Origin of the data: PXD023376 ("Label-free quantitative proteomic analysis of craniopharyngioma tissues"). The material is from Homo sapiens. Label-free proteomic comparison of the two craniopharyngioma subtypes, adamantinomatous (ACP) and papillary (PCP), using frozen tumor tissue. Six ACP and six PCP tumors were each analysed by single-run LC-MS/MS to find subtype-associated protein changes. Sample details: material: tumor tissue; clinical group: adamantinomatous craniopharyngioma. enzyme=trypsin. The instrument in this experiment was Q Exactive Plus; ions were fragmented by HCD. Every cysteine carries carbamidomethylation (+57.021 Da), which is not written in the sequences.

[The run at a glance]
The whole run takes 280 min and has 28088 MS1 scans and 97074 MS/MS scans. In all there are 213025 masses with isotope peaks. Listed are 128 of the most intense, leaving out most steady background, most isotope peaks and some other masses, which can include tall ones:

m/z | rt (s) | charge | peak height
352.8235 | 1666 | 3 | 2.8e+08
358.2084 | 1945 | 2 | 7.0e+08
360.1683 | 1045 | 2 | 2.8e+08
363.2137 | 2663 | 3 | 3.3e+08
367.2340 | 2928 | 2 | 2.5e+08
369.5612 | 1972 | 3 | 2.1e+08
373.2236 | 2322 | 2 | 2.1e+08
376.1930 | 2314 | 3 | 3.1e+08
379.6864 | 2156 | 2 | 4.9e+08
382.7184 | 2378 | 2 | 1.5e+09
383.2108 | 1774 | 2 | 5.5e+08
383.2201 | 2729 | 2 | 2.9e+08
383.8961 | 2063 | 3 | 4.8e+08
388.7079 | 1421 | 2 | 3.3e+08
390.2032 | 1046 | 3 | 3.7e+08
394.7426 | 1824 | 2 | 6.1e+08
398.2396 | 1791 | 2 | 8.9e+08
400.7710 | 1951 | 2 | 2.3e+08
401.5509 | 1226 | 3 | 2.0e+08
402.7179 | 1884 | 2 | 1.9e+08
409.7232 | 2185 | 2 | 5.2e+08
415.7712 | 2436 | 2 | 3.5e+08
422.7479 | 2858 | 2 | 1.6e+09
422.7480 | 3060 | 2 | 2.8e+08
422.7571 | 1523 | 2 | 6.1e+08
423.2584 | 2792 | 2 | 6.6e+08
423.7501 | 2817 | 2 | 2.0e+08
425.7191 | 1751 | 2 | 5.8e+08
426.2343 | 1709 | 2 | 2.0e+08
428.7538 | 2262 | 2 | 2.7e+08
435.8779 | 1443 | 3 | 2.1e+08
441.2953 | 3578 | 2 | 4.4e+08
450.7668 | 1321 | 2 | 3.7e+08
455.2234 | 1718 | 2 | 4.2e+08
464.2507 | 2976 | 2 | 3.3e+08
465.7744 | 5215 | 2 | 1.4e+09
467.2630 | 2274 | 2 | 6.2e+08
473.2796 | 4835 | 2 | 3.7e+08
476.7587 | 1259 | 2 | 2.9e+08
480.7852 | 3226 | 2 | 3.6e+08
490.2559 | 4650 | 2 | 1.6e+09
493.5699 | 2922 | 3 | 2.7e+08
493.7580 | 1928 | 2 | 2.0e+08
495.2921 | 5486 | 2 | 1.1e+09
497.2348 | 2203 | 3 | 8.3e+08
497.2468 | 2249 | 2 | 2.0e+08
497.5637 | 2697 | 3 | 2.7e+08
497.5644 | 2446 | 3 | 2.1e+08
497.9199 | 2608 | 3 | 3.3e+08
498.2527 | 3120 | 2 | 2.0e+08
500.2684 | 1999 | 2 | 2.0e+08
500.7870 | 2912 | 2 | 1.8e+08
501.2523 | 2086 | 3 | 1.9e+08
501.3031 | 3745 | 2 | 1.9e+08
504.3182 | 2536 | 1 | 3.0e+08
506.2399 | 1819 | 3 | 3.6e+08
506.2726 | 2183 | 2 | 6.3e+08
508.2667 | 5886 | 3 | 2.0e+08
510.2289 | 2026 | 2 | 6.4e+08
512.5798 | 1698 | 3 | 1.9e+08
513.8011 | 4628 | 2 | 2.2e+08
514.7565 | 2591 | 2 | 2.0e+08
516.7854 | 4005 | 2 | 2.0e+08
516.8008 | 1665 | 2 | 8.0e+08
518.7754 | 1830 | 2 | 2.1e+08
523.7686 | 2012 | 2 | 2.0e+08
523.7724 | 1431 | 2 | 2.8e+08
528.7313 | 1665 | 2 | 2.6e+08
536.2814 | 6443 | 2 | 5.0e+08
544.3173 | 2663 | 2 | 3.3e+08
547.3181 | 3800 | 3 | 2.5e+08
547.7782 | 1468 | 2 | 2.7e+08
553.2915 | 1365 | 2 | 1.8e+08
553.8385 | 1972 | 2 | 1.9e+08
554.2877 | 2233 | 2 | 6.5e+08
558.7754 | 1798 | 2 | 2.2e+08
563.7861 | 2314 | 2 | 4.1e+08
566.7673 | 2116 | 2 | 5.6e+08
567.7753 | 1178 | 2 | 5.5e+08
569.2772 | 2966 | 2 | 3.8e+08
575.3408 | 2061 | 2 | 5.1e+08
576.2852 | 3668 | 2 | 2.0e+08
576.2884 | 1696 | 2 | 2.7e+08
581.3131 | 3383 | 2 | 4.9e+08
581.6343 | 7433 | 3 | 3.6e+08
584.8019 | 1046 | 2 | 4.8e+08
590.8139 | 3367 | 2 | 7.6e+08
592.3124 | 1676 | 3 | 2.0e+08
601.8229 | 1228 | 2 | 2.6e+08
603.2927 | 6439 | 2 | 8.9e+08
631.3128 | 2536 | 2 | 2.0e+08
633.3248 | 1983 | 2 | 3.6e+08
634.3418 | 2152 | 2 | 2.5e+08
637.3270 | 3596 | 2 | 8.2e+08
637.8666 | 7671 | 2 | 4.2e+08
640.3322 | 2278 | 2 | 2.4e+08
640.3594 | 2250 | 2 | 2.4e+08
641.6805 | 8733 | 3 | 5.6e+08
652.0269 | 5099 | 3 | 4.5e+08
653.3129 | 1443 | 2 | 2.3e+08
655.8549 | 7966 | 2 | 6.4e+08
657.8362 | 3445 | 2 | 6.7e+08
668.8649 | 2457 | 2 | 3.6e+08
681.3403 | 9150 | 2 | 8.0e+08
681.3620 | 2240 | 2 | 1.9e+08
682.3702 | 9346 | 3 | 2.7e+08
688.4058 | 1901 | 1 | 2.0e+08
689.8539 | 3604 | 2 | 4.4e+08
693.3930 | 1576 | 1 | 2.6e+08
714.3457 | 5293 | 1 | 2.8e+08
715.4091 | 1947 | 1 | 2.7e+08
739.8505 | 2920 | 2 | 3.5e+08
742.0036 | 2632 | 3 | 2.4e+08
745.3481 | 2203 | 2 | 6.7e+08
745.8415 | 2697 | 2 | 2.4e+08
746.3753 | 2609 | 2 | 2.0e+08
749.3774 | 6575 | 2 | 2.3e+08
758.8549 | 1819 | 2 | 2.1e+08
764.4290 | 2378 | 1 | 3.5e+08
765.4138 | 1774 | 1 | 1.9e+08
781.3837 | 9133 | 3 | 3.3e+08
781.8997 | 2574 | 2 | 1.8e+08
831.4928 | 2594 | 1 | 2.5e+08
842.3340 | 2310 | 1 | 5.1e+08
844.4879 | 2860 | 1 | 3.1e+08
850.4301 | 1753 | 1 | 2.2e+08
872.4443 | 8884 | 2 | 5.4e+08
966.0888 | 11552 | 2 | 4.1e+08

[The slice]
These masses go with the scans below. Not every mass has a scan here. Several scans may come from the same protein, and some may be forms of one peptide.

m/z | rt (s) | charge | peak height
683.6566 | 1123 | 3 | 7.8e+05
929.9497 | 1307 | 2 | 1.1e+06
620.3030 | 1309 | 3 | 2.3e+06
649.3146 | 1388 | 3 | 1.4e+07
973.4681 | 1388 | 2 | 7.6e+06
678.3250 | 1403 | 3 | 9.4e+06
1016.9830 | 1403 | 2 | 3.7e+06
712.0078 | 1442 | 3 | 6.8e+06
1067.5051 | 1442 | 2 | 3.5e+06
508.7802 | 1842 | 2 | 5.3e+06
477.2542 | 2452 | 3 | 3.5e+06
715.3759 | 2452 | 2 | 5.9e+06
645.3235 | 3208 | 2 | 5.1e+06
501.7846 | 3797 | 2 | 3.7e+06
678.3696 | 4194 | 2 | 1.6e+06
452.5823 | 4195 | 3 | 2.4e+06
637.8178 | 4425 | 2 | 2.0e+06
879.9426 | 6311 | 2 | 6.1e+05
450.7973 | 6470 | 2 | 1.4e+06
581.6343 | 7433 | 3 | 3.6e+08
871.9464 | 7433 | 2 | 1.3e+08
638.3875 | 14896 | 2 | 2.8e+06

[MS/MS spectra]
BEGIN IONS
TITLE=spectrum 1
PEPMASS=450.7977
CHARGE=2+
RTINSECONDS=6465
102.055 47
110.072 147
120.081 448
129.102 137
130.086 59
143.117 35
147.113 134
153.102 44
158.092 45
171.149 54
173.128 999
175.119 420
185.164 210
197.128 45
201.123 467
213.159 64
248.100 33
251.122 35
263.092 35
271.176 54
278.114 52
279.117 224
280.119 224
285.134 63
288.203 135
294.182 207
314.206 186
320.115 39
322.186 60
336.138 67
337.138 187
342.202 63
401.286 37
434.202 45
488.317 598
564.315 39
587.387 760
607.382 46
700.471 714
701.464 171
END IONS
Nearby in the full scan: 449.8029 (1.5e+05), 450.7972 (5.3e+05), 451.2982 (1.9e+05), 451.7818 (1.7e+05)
Matched peaks:
175.119	y1
288.203	y2
401.286	y3
488.317	y4
587.387	y5
700.471	y6
201.123	b2
314.206	b3
158.092	y1-NH3
271.176	y2-NH3
173.128	a2
185.164	int(IV-CO)
213.159	int(IV)
Best hit: SLIVSILR - 0.99

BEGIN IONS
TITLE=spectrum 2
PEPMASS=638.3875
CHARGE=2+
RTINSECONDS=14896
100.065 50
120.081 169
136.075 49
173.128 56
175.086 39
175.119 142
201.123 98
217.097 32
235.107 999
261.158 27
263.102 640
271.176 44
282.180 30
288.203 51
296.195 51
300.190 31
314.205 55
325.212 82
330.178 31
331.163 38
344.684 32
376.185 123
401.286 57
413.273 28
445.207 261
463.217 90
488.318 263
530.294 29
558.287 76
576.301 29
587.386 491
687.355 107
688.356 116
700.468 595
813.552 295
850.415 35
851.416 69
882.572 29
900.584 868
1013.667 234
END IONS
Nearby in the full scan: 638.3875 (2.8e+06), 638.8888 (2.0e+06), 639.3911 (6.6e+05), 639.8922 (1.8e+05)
Against scan 1, this peptide measures about 375.18 Da heavier. Recurring here: scan 1's y1, y2, y3, y4, y5 and y6. Shifted by that mass: scan 1's b2 to 576.301 (b5 here).
Matched peaks:
175.119	y1
288.203	y2
401.286	y3
488.318	y4
587.386	y5
700.468	y6
813.552	y7
900.584	y8
1013.667	y9
263.102	b2
376.185	b3
463.217	b4
576.301	b5
271.176	y2-NH3
882.572	y8-H2O
445.207	b4-H2O
558.287	b5-H2O
235.107	a2
173.128	int(LS-CO)
201.123	int(LS)
261.158	int(FL)
282.180	int(IVS-H2O)
296.195	int(LSL-H2O)
300.190	int(IVS)
314.205	int(LSL)
413.273	int(SLIV)
120.081	immonium F
Best hit: DFLSLIVSILR - 0.99

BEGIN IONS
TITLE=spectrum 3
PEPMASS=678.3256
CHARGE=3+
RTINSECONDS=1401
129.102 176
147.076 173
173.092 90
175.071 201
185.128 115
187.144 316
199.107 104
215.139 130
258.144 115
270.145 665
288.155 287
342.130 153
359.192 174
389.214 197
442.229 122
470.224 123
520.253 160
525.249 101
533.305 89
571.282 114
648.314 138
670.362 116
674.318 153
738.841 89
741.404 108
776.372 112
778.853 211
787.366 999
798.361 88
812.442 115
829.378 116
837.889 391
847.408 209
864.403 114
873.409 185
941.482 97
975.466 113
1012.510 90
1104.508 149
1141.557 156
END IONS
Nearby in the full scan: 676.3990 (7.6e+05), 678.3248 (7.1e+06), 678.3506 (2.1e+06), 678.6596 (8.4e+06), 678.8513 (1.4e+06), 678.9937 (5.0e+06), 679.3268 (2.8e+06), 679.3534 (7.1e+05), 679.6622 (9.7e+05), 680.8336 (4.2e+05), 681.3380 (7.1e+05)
Matched peaks:
389.214	y3
520.253	y4
648.314	y5
776.372	y6
847.408	y7
975.466	y8
1104.508	y9
674.318	y11^2+
738.841	y12^2+
787.366	y13^2+
837.889	y14^2+
873.409	y15^2+
175.071	b2
288.155	b3
359.192	b4
129.102	y1-H2O
258.144	y2-NH3
778.853	y13-NH3^2+
829.378	y14-NH3^2+
864.403	y15-H2O^2+
270.145	b3-H2O
442.229	b5-H2O
147.076	a2
173.092	int(AT)
185.128	int(LA)
199.107	int(TP)
342.130	int(PED)
470.224	int(PEDK)
Best hit: SSLATPEDKEQAQQMNQK - 0.99

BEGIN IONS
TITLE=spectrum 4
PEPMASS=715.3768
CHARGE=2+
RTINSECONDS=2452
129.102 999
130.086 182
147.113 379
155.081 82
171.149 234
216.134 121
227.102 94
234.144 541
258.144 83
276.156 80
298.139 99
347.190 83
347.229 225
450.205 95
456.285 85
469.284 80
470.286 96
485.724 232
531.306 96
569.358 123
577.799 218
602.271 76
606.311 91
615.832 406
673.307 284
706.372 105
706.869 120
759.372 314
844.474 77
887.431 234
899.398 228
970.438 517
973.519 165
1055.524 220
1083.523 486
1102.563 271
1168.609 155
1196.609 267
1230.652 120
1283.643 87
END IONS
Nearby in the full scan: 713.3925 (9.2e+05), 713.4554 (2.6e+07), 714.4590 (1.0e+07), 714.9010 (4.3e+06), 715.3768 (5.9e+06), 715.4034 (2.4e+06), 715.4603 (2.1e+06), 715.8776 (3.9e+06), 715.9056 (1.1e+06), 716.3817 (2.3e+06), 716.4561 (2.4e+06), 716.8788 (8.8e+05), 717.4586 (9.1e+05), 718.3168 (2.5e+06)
Matched peaks:
147.113	y1
234.144	y2
347.229	y3
602.271	b5
673.307	b6
899.398	b8
450.205	b8^2+
970.438	b9
485.724	b9^2+
1083.523	b10
1196.609	b11
1283.643	b12
129.102	y1-H2O
130.086	y1-NH3
216.134	y2-H2O
1055.524	a10
1168.609	a11
706.372	prec-H2O^2+
706.869	prec-NH3^2+
227.102	int(PE)
298.139	int(EAP)
Best hit: RGMQEAPEAILSK - 0.99

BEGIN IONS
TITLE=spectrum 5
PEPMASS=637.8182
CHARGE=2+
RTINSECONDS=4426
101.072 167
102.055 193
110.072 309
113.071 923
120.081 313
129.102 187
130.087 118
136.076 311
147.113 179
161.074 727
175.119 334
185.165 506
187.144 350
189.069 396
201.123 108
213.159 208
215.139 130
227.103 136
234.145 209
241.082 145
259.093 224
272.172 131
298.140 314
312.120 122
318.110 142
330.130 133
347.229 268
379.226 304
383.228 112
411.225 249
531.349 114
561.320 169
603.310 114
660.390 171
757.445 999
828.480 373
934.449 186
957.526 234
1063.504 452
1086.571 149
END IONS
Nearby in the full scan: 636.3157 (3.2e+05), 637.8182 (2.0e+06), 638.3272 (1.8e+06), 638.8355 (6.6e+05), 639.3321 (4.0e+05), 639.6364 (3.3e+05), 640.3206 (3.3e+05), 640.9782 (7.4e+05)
Compared with scan 4, this peptide measures about 155.12 Da lighter. The peaks in common include that scan's y1, y2 and y3.
Matched peaks:
147.113	y1
234.145	y2
347.229	y3
531.349	y5
660.390	y6
757.445	y7
379.226	y7^2+
828.480	y8
957.526	y9
1086.571	y10
189.069	b2
318.110	b3
129.102	y1-H2O
130.087	y1-NH3
161.074	a2
201.123	int(LS)
227.103	int(PE)
241.082	int(Q[+0.9840]E-H2O)
259.093	int(Q[+0.9840]E)
298.140	int(EAP)
312.120	int(Q[+0.9840]EA-H2O)
330.130	int(Q[+0.9840]EA)
411.225	int(PEAI)
102.055	immonium E
Best hit: GMQ[+0.9840]EAPEAILSK - 0.99

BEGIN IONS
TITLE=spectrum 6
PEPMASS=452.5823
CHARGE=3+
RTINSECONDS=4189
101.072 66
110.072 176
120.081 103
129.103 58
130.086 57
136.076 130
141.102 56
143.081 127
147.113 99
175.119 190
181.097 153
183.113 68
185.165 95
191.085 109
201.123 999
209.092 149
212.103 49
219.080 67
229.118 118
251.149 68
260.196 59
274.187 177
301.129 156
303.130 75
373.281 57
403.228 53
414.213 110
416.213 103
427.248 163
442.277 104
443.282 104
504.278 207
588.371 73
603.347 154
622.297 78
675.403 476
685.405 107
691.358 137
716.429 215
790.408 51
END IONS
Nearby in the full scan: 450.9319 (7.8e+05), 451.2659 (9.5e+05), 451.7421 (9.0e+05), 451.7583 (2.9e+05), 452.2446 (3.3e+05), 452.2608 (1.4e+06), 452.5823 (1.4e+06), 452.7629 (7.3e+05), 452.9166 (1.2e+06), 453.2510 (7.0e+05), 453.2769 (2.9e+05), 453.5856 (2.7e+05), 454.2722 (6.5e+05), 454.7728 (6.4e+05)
Matched peaks:
175.119	y1
274.187	y2
403.228	y3
504.278	y4
603.347	y5
716.429	y6
427.248	y7^2+
209.092	b2-H2O
622.297	b5-H2O
414.213	int(LYH)
110.072	immonium H
136.076	immonium Y
Best hit: EPLYHLVTEVR - 0.99

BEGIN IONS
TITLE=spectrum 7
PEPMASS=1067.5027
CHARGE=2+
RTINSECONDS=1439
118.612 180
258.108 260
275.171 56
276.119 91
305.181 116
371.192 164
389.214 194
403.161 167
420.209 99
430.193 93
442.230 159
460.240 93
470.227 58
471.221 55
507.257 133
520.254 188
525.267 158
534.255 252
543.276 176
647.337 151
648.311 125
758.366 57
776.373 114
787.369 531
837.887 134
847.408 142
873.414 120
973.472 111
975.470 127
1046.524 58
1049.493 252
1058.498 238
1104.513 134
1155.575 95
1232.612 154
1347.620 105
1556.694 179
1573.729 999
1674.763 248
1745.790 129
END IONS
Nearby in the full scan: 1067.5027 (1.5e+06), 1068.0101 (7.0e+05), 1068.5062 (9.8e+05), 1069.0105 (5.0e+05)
Relative to scan 3, this peptide measures about 101.04 Da heavier. The peaks in common include that scan's y3, y4, y5, y6, y7, y8, y9 and y14^2+. Shifted by that mass: that scan's b4 to 460.240 (b5 here).
Matched peaks:
275.171	y2
389.214	y3
520.254	y4
648.311	y5
776.373	y6
847.408	y7
975.470	y8
1104.513	y9
1232.612	y10
1347.620	y11
1573.729	y13
1674.763	y14
837.887	y14^2+
973.472	y17^2+
276.119	b3
460.240	b5
787.369	b8
1745.790	b16
873.414	b16^2+
1556.694	y13-NH3
258.108	b3-H2O
371.192	b4-H2O
442.230	b5-H2O
543.276	b6-H2O
1058.498	prec-H2O^2+
470.227	int(PEDK)
Best hit: TSSLATPEDKEQAQQMNQK - 0.99

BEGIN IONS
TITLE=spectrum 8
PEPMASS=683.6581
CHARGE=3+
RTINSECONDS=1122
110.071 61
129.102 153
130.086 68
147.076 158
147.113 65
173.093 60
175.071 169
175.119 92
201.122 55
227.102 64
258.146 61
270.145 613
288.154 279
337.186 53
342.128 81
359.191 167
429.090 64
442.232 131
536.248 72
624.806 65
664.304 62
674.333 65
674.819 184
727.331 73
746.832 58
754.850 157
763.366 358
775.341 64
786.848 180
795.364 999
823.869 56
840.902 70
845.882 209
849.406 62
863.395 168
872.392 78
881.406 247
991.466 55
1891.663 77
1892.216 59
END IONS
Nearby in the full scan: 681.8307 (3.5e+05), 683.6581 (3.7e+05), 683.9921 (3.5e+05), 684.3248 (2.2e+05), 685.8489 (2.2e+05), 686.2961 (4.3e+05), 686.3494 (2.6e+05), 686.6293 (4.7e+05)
Relative to scan 3, the neutral mass is about 16.00 Da heavier. Recurring here: scan 3's b2, b3 and b4. Shifted by that mass, divided by the ion's charge: scan 3's y4 to 536.248, y5 to 664.304, y7 to 863.395, y8 to 991.466, y12^2+ to 746.832.
Matched peaks:
147.113	y1
536.248	y4
664.304	y5
863.395	y7
991.466	y8
624.806	y10^2+
746.832	y12^2+
795.364	y13^2+
845.882	y14^2+
881.406	y15^2+
175.071	b2
288.154	b3
359.191	b4
129.102	y1-H2O
130.086	y1-NH3
258.146	y2-NH3
775.341	y6-NH3
763.366	y13-CH4SO^2+
786.848	y13-NH3^2+
849.406	y15-CH4SO^2+
872.392	y15-H2O^2+
270.145	b3-H2O
442.232	b5-H2O
147.076	a2
173.093	int(AT)
201.122	int(SL)
227.102	int(PE)
342.128	int(PED)
Best hit: SSLATPEDKEQAQQM[+15.9949]NQK - 0.99

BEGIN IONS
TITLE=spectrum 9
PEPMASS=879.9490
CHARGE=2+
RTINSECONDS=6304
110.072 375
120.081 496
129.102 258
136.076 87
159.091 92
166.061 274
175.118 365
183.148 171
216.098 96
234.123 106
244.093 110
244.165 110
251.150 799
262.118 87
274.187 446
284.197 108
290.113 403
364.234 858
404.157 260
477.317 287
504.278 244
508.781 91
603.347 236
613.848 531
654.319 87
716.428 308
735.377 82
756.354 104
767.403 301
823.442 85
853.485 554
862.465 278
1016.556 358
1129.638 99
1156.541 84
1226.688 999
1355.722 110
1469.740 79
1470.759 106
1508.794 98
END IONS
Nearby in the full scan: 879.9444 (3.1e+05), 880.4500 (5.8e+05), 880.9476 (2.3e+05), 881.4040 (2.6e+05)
Relative to scan 6, the neutral mass is about 403.16 Da heavier. Recurring here: that scan's y1, y2, y4, y5 and y6.
Matched peaks:
175.118	y1
274.187	y2
504.278	y4
603.347	y5
716.428	y6
853.485	y7
1016.556	y8
508.781	y8^2+
1129.638	y9
1226.688	y10
613.848	y10^2+
1355.722	y11
290.113	b2
404.157	b3
1156.541	b9
262.118	a2
216.098	int(NE-CO)
244.093	int(NE)
251.150	int(HL)
110.072	immonium H
136.076	immonium Y
159.091	immonium W
Best hit: SW[+15.9949]NEPLYHLVTEVR - 0.75

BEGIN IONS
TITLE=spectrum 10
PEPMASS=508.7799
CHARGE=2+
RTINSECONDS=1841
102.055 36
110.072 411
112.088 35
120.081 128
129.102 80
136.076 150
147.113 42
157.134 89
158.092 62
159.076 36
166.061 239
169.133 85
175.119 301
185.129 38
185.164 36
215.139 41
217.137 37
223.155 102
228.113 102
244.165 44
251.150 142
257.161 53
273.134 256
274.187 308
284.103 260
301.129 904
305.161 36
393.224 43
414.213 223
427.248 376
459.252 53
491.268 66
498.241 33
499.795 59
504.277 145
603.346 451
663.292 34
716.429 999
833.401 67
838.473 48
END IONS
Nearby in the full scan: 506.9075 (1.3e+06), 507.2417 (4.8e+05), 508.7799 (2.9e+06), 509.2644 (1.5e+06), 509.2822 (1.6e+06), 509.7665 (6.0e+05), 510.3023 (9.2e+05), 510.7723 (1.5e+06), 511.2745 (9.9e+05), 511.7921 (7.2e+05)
Against scan 6, the neutral mass is about 339.18 Da lighter. Shared peaks include that scan's y1, y2, y4, y5, y6 and y7^2+.
Matched peaks:
175.119	y1
274.187	y2
504.277	y4
603.346	y5
716.429	y6
427.248	y7^2+
301.129	b2
414.213	b3
158.092	y1-NH3
257.161	y2-NH3
273.134	a2
223.155	int(HL-CO)
251.150	int(HL)
102.055	immonium E
110.072	immonium H
112.088	immonium R-NH3
136.076	immonium Y
Best hit: YHLVTEVR - 0.99

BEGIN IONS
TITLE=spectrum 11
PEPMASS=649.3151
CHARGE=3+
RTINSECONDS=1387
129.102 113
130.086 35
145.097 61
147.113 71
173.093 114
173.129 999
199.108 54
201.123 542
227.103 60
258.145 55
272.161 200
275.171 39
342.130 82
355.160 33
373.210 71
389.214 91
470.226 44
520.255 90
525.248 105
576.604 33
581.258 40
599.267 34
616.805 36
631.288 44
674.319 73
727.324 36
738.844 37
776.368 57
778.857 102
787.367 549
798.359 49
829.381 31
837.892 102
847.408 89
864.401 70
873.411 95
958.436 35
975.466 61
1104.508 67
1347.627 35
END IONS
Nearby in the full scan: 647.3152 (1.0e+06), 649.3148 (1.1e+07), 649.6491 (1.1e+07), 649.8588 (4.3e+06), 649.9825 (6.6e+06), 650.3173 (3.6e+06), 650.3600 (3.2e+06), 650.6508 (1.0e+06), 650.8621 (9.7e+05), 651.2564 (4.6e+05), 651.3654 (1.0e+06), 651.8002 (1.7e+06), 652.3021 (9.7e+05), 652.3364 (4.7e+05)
Compared with scan 3, the neutral mass is about 87.03 Da lighter. Shared peaks include that scan's y7, y8, y9, y11^2+, y12^2+, y13^2+, y14^2+ and y15^2+. Moved by the same mass: that scan's b3 to 201.123 (b2 here), b4 to 272.161 (b3 here).
Matched peaks:
147.113	y1
275.171	y2
389.214	y3
520.255	y4
776.368	y6
847.408	y7
975.466	y8
1104.508	y9
616.805	y10^2+
1347.627	y11
674.319	y11^2+
738.844	y12^2+
787.367	y13^2+
837.892	y14^2+
873.411	y15^2+
201.123	b2
272.161	b3
373.210	b4
129.102	y1-H2O
130.086	y1-NH3
258.145	y2-NH3
631.288	y5-NH3
958.436	y8-NH3
778.857	y13-NH3^2+
829.381	y14-NH3^2+
864.401	y15-H2O^2+
173.129	a2
145.097	int(AT-CO)
173.093	int(AT)
199.108	int(TP)
227.103	int(PE)
342.130	int(PED)
470.226	int(PEDK)
599.267	int(PEDKE)
727.324	int(PEDKEQ)
Best hit: SLATPEDKEQAQQMNQK - 0.99

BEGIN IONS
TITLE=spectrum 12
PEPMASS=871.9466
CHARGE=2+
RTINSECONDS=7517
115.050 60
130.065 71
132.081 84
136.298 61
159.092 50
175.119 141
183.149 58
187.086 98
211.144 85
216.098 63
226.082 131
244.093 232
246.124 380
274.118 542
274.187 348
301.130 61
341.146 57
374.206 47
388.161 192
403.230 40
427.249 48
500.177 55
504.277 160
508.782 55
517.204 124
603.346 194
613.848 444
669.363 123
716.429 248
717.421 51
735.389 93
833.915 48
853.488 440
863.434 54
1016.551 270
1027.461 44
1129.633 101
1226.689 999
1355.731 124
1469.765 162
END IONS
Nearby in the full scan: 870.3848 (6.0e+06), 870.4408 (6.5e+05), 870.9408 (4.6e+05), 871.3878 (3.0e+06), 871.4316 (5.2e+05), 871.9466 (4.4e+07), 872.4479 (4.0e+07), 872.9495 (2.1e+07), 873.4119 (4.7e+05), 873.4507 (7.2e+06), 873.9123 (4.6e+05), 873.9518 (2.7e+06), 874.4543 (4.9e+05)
Relative to scan 6, this peptide measures about 387.15 Da heavier. The peaks in common include that scan's y1, y2, y3, y4, y5, y6 and y7^2+.
Matched peaks:
175.119	y1
274.187	y2
403.230	y3
504.277	y4
603.346	y5
716.429	y6
853.488	y7
427.249	y7^2+
1016.551	y8
508.782	y8^2+
1129.633	y9
1226.689	y10
613.848	y10^2+
1355.731	y11
1469.765	y12
735.389	y12^2+
274.118	b2
388.161	b3
517.204	b4
1027.461	b8
669.363	y11-H2O^2+
500.177	b4-NH3
246.124	a2
863.434	prec-NH3^2+
183.149	int(PL-CO)
211.144	int(PL)
216.098	int(NE-CO)
226.082	int(NE-H2O)
244.093	int(NE)
301.130	int(WN)
341.146	int(NEP)
374.206	int(PLY)
159.092	immonium W
Best hit: SWNEPLYHLVTEVR - 0.99

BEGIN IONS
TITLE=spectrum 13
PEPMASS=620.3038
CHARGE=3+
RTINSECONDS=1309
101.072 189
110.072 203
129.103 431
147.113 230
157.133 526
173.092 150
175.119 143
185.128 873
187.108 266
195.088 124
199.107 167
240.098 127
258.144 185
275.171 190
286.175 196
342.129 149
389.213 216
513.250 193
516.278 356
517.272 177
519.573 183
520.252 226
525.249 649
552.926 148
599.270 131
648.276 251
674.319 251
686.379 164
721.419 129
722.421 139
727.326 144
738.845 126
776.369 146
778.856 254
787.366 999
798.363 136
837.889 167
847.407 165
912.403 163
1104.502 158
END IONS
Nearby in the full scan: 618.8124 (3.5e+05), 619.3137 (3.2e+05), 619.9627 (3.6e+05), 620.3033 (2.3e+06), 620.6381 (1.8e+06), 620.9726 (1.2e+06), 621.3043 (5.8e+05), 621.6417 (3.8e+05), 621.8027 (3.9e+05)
Against scan 11, the neutral mass is about 87.03 Da lighter. Shared peaks include scan 11's y4, y6, y7, y9, y11^2+, y12^2+, y13^2+ and y14^2+. Shifted by that mass: scan 11's b3 to 185.128 (b2 here), b4 to 286.175 (b3 here).
Matched peaks:
147.113	y1
275.171	y2
389.213	y3
520.252	y4
776.369	y6
847.407	y7
1104.502	y9
674.319	y11^2+
738.845	y12^2+
787.366	y13^2+
525.249	y13^3+
837.889	y14^2+
185.128	b2
286.175	b3
129.103	y1-H2O
258.144	y2-NH3
778.856	y13-NH3^2+
727.326	b13-NH3^2+
157.133	a2
173.092	int(AT)
199.107	int(TP)
342.129	int(PED)
599.270	int(PEDKE)
101.072	immonium Q
Best hit: LATPEDKEQAQQMNQK - 0.99

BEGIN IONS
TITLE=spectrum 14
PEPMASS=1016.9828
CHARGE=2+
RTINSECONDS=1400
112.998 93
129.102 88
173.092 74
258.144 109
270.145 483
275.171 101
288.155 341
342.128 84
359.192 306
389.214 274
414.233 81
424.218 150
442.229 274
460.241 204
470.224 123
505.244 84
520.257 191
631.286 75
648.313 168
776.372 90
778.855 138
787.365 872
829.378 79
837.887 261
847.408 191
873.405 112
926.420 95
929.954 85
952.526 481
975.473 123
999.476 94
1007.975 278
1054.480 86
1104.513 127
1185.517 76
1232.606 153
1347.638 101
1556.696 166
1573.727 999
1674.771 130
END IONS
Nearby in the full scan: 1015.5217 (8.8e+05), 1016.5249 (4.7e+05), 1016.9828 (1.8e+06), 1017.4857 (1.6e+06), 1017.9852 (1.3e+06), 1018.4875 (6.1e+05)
Same neutral mass as scan 3, in a different charge state and at about the same time. The peaks in common include that scan's y5, y6, y7, y8, y9, y13^2+, y14^2+ and y15^2+.
Matched peaks:
275.171	y2
389.214	y3
520.257	y4
648.313	y5
776.372	y6
847.408	y7
975.473	y8
1104.513	y9
1232.606	y10
1347.638	y11
1573.727	y13
787.365	y13^2+
1674.771	y14
837.887	y14^2+
873.405	y15^2+
929.954	y16^2+
288.155	b3
359.192	b4
460.241	b5
129.102	y1-H2O
258.144	y2-NH3
631.286	y5-NH3
1556.696	y13-NH3
778.855	y13-NH3^2+
829.378	y14-NH3^2+
270.145	b3-H2O
442.229	b5-H2O
1007.975	prec-H2O^2+
173.092	int(AT)
342.128	int(PED)
470.224	int(PEDK)
Best hit: SSLATPEDKEQAQQMNQK - 0.99

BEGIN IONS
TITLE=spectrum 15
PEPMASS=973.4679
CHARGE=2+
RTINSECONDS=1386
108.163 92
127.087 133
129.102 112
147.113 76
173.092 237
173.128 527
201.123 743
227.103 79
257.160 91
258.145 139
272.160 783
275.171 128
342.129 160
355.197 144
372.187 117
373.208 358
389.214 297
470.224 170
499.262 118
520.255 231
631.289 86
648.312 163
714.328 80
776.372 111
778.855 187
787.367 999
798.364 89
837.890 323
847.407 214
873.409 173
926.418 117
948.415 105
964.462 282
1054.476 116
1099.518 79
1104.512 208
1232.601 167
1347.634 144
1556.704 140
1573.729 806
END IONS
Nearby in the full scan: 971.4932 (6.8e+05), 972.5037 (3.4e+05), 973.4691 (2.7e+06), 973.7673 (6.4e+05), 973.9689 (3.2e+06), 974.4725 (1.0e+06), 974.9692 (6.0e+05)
The same neutral mass as scan 11, at another charge and at about the same time. The peaks in common include that scan's y4, y6, y7, y9, y11, y13^2+, y14^2+ and y15^2+.
Matched peaks:
147.113	y1
275.171	y2
389.214	y3
520.255	y4
648.312	y5
776.372	y6
847.407	y7
1104.512	y9
1232.601	y10
1347.634	y11
1573.729	y13
787.367	y13^2+
837.890	y14^2+
873.409	y15^2+
201.123	b2
272.160	b3
373.208	b4
714.328	b7
1099.518	b10
129.102	y1-H2O
257.160	y2-H2O
258.145	y2-NH3
372.187	y3-NH3
631.289	y5-NH3
1556.704	y13-NH3
778.855	y13-NH3^2+
355.197	b4-H2O
173.128	a2
964.462	prec-H2O^2+
173.092	int(AT)
227.103	int(PE)
342.129	int(PED)
470.224	int(PEDK)
Best hit: SLATPEDKEQAQQMNQK - 0.99

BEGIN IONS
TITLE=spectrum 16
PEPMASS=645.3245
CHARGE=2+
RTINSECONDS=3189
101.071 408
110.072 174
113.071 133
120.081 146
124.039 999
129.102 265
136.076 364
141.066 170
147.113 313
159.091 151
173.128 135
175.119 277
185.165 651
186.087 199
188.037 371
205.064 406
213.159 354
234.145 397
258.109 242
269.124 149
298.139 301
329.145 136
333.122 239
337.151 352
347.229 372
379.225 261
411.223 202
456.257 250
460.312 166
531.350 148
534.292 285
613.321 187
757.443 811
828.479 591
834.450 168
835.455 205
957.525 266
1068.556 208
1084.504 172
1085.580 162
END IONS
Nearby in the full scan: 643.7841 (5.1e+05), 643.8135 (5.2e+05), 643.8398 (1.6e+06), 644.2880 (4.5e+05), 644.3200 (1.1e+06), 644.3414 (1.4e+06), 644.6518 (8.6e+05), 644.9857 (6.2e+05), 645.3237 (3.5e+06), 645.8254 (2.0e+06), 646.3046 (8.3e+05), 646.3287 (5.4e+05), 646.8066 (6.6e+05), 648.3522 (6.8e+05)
Against scan 5, this peptide measures about 15.01 Da heavier. Shared peaks include that scan's y1, y2, y3, y5, y7, y7^2+, y8 and y9. Moved by the same mass: scan 5's b3 to 333.122.
Matched peaks:
147.113	y1
234.145	y2
347.229	y3
460.312	y4
531.350	y5
757.443	y7
379.225	y7^2+
828.479	y8
957.525	y9
1085.580	y10
205.064	b2
333.122	b3
129.102	y1-H2O
1068.556	y10-NH3
534.292	y10-H2O^2+
141.066	b2-CH4SO
269.124	b3-CH4SO
613.321	prec-CH4SO^2+
298.139	int(EAP)
329.145	int(QEA)
411.223	int(PEAI)
101.071	immonium Q
Best hit: GM[+15.9949]QEAPEAILSK - 0.99

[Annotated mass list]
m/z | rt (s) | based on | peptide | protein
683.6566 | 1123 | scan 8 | SSLATPEDKEQAQQM[+15.9949]NQK | PRL
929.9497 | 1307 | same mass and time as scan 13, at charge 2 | LATPEDKEQAQQMNQK | PRL
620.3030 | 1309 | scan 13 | LATPEDKEQAQQMNQK | PRL
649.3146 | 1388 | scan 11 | SLATPEDKEQAQQMNQK | PRL
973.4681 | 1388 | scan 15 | SLATPEDKEQAQQMNQK | PRL
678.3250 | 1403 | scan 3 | SSLATPEDKEQAQQMNQK | PRL
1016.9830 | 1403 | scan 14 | SSLATPEDKEQAQQMNQK | PRL
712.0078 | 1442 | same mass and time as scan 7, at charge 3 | TSSLATPEDKEQAQQMNQK | PRL
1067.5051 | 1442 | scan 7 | TSSLATPEDKEQAQQMNQK | PRL
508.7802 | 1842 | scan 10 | YHLVTEVR | PRL
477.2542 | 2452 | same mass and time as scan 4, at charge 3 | RGMQEAPEAILSK | PRL
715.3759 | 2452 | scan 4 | RGMQEAPEAILSK | PRL
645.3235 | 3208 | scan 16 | GM[+15.9949]QEAPEAILSK | PRL
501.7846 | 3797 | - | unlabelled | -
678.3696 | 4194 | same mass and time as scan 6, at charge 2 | EPLYHLVTEVR | PRL
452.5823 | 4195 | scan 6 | EPLYHLVTEVR | PRL
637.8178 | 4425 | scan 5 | GMQ[+0.9840]EAPEAILSK | PRL
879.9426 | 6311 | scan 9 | SW[+15.9949]NEPLYHLVTEVR (uncertain) | PRL, if the peptide is right
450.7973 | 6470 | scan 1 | SLIVSILR | PRL
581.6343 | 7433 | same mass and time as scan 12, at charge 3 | SWNEPLYHLVTEVR | PRL
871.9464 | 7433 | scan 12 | SWNEPLYHLVTEVR | PRL
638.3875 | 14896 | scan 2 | DFLSLIVSILR | PRL

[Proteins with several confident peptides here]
- Scans 1, 2, 3, 4, 5, 6, 7, 8, 10, 11, 12, 13, 14, 15 and 16: 11 peptides of Prolactin (PRL, P01236). These scans cover residues 88-143 of its 227 residues. Scan 9 may belong here too.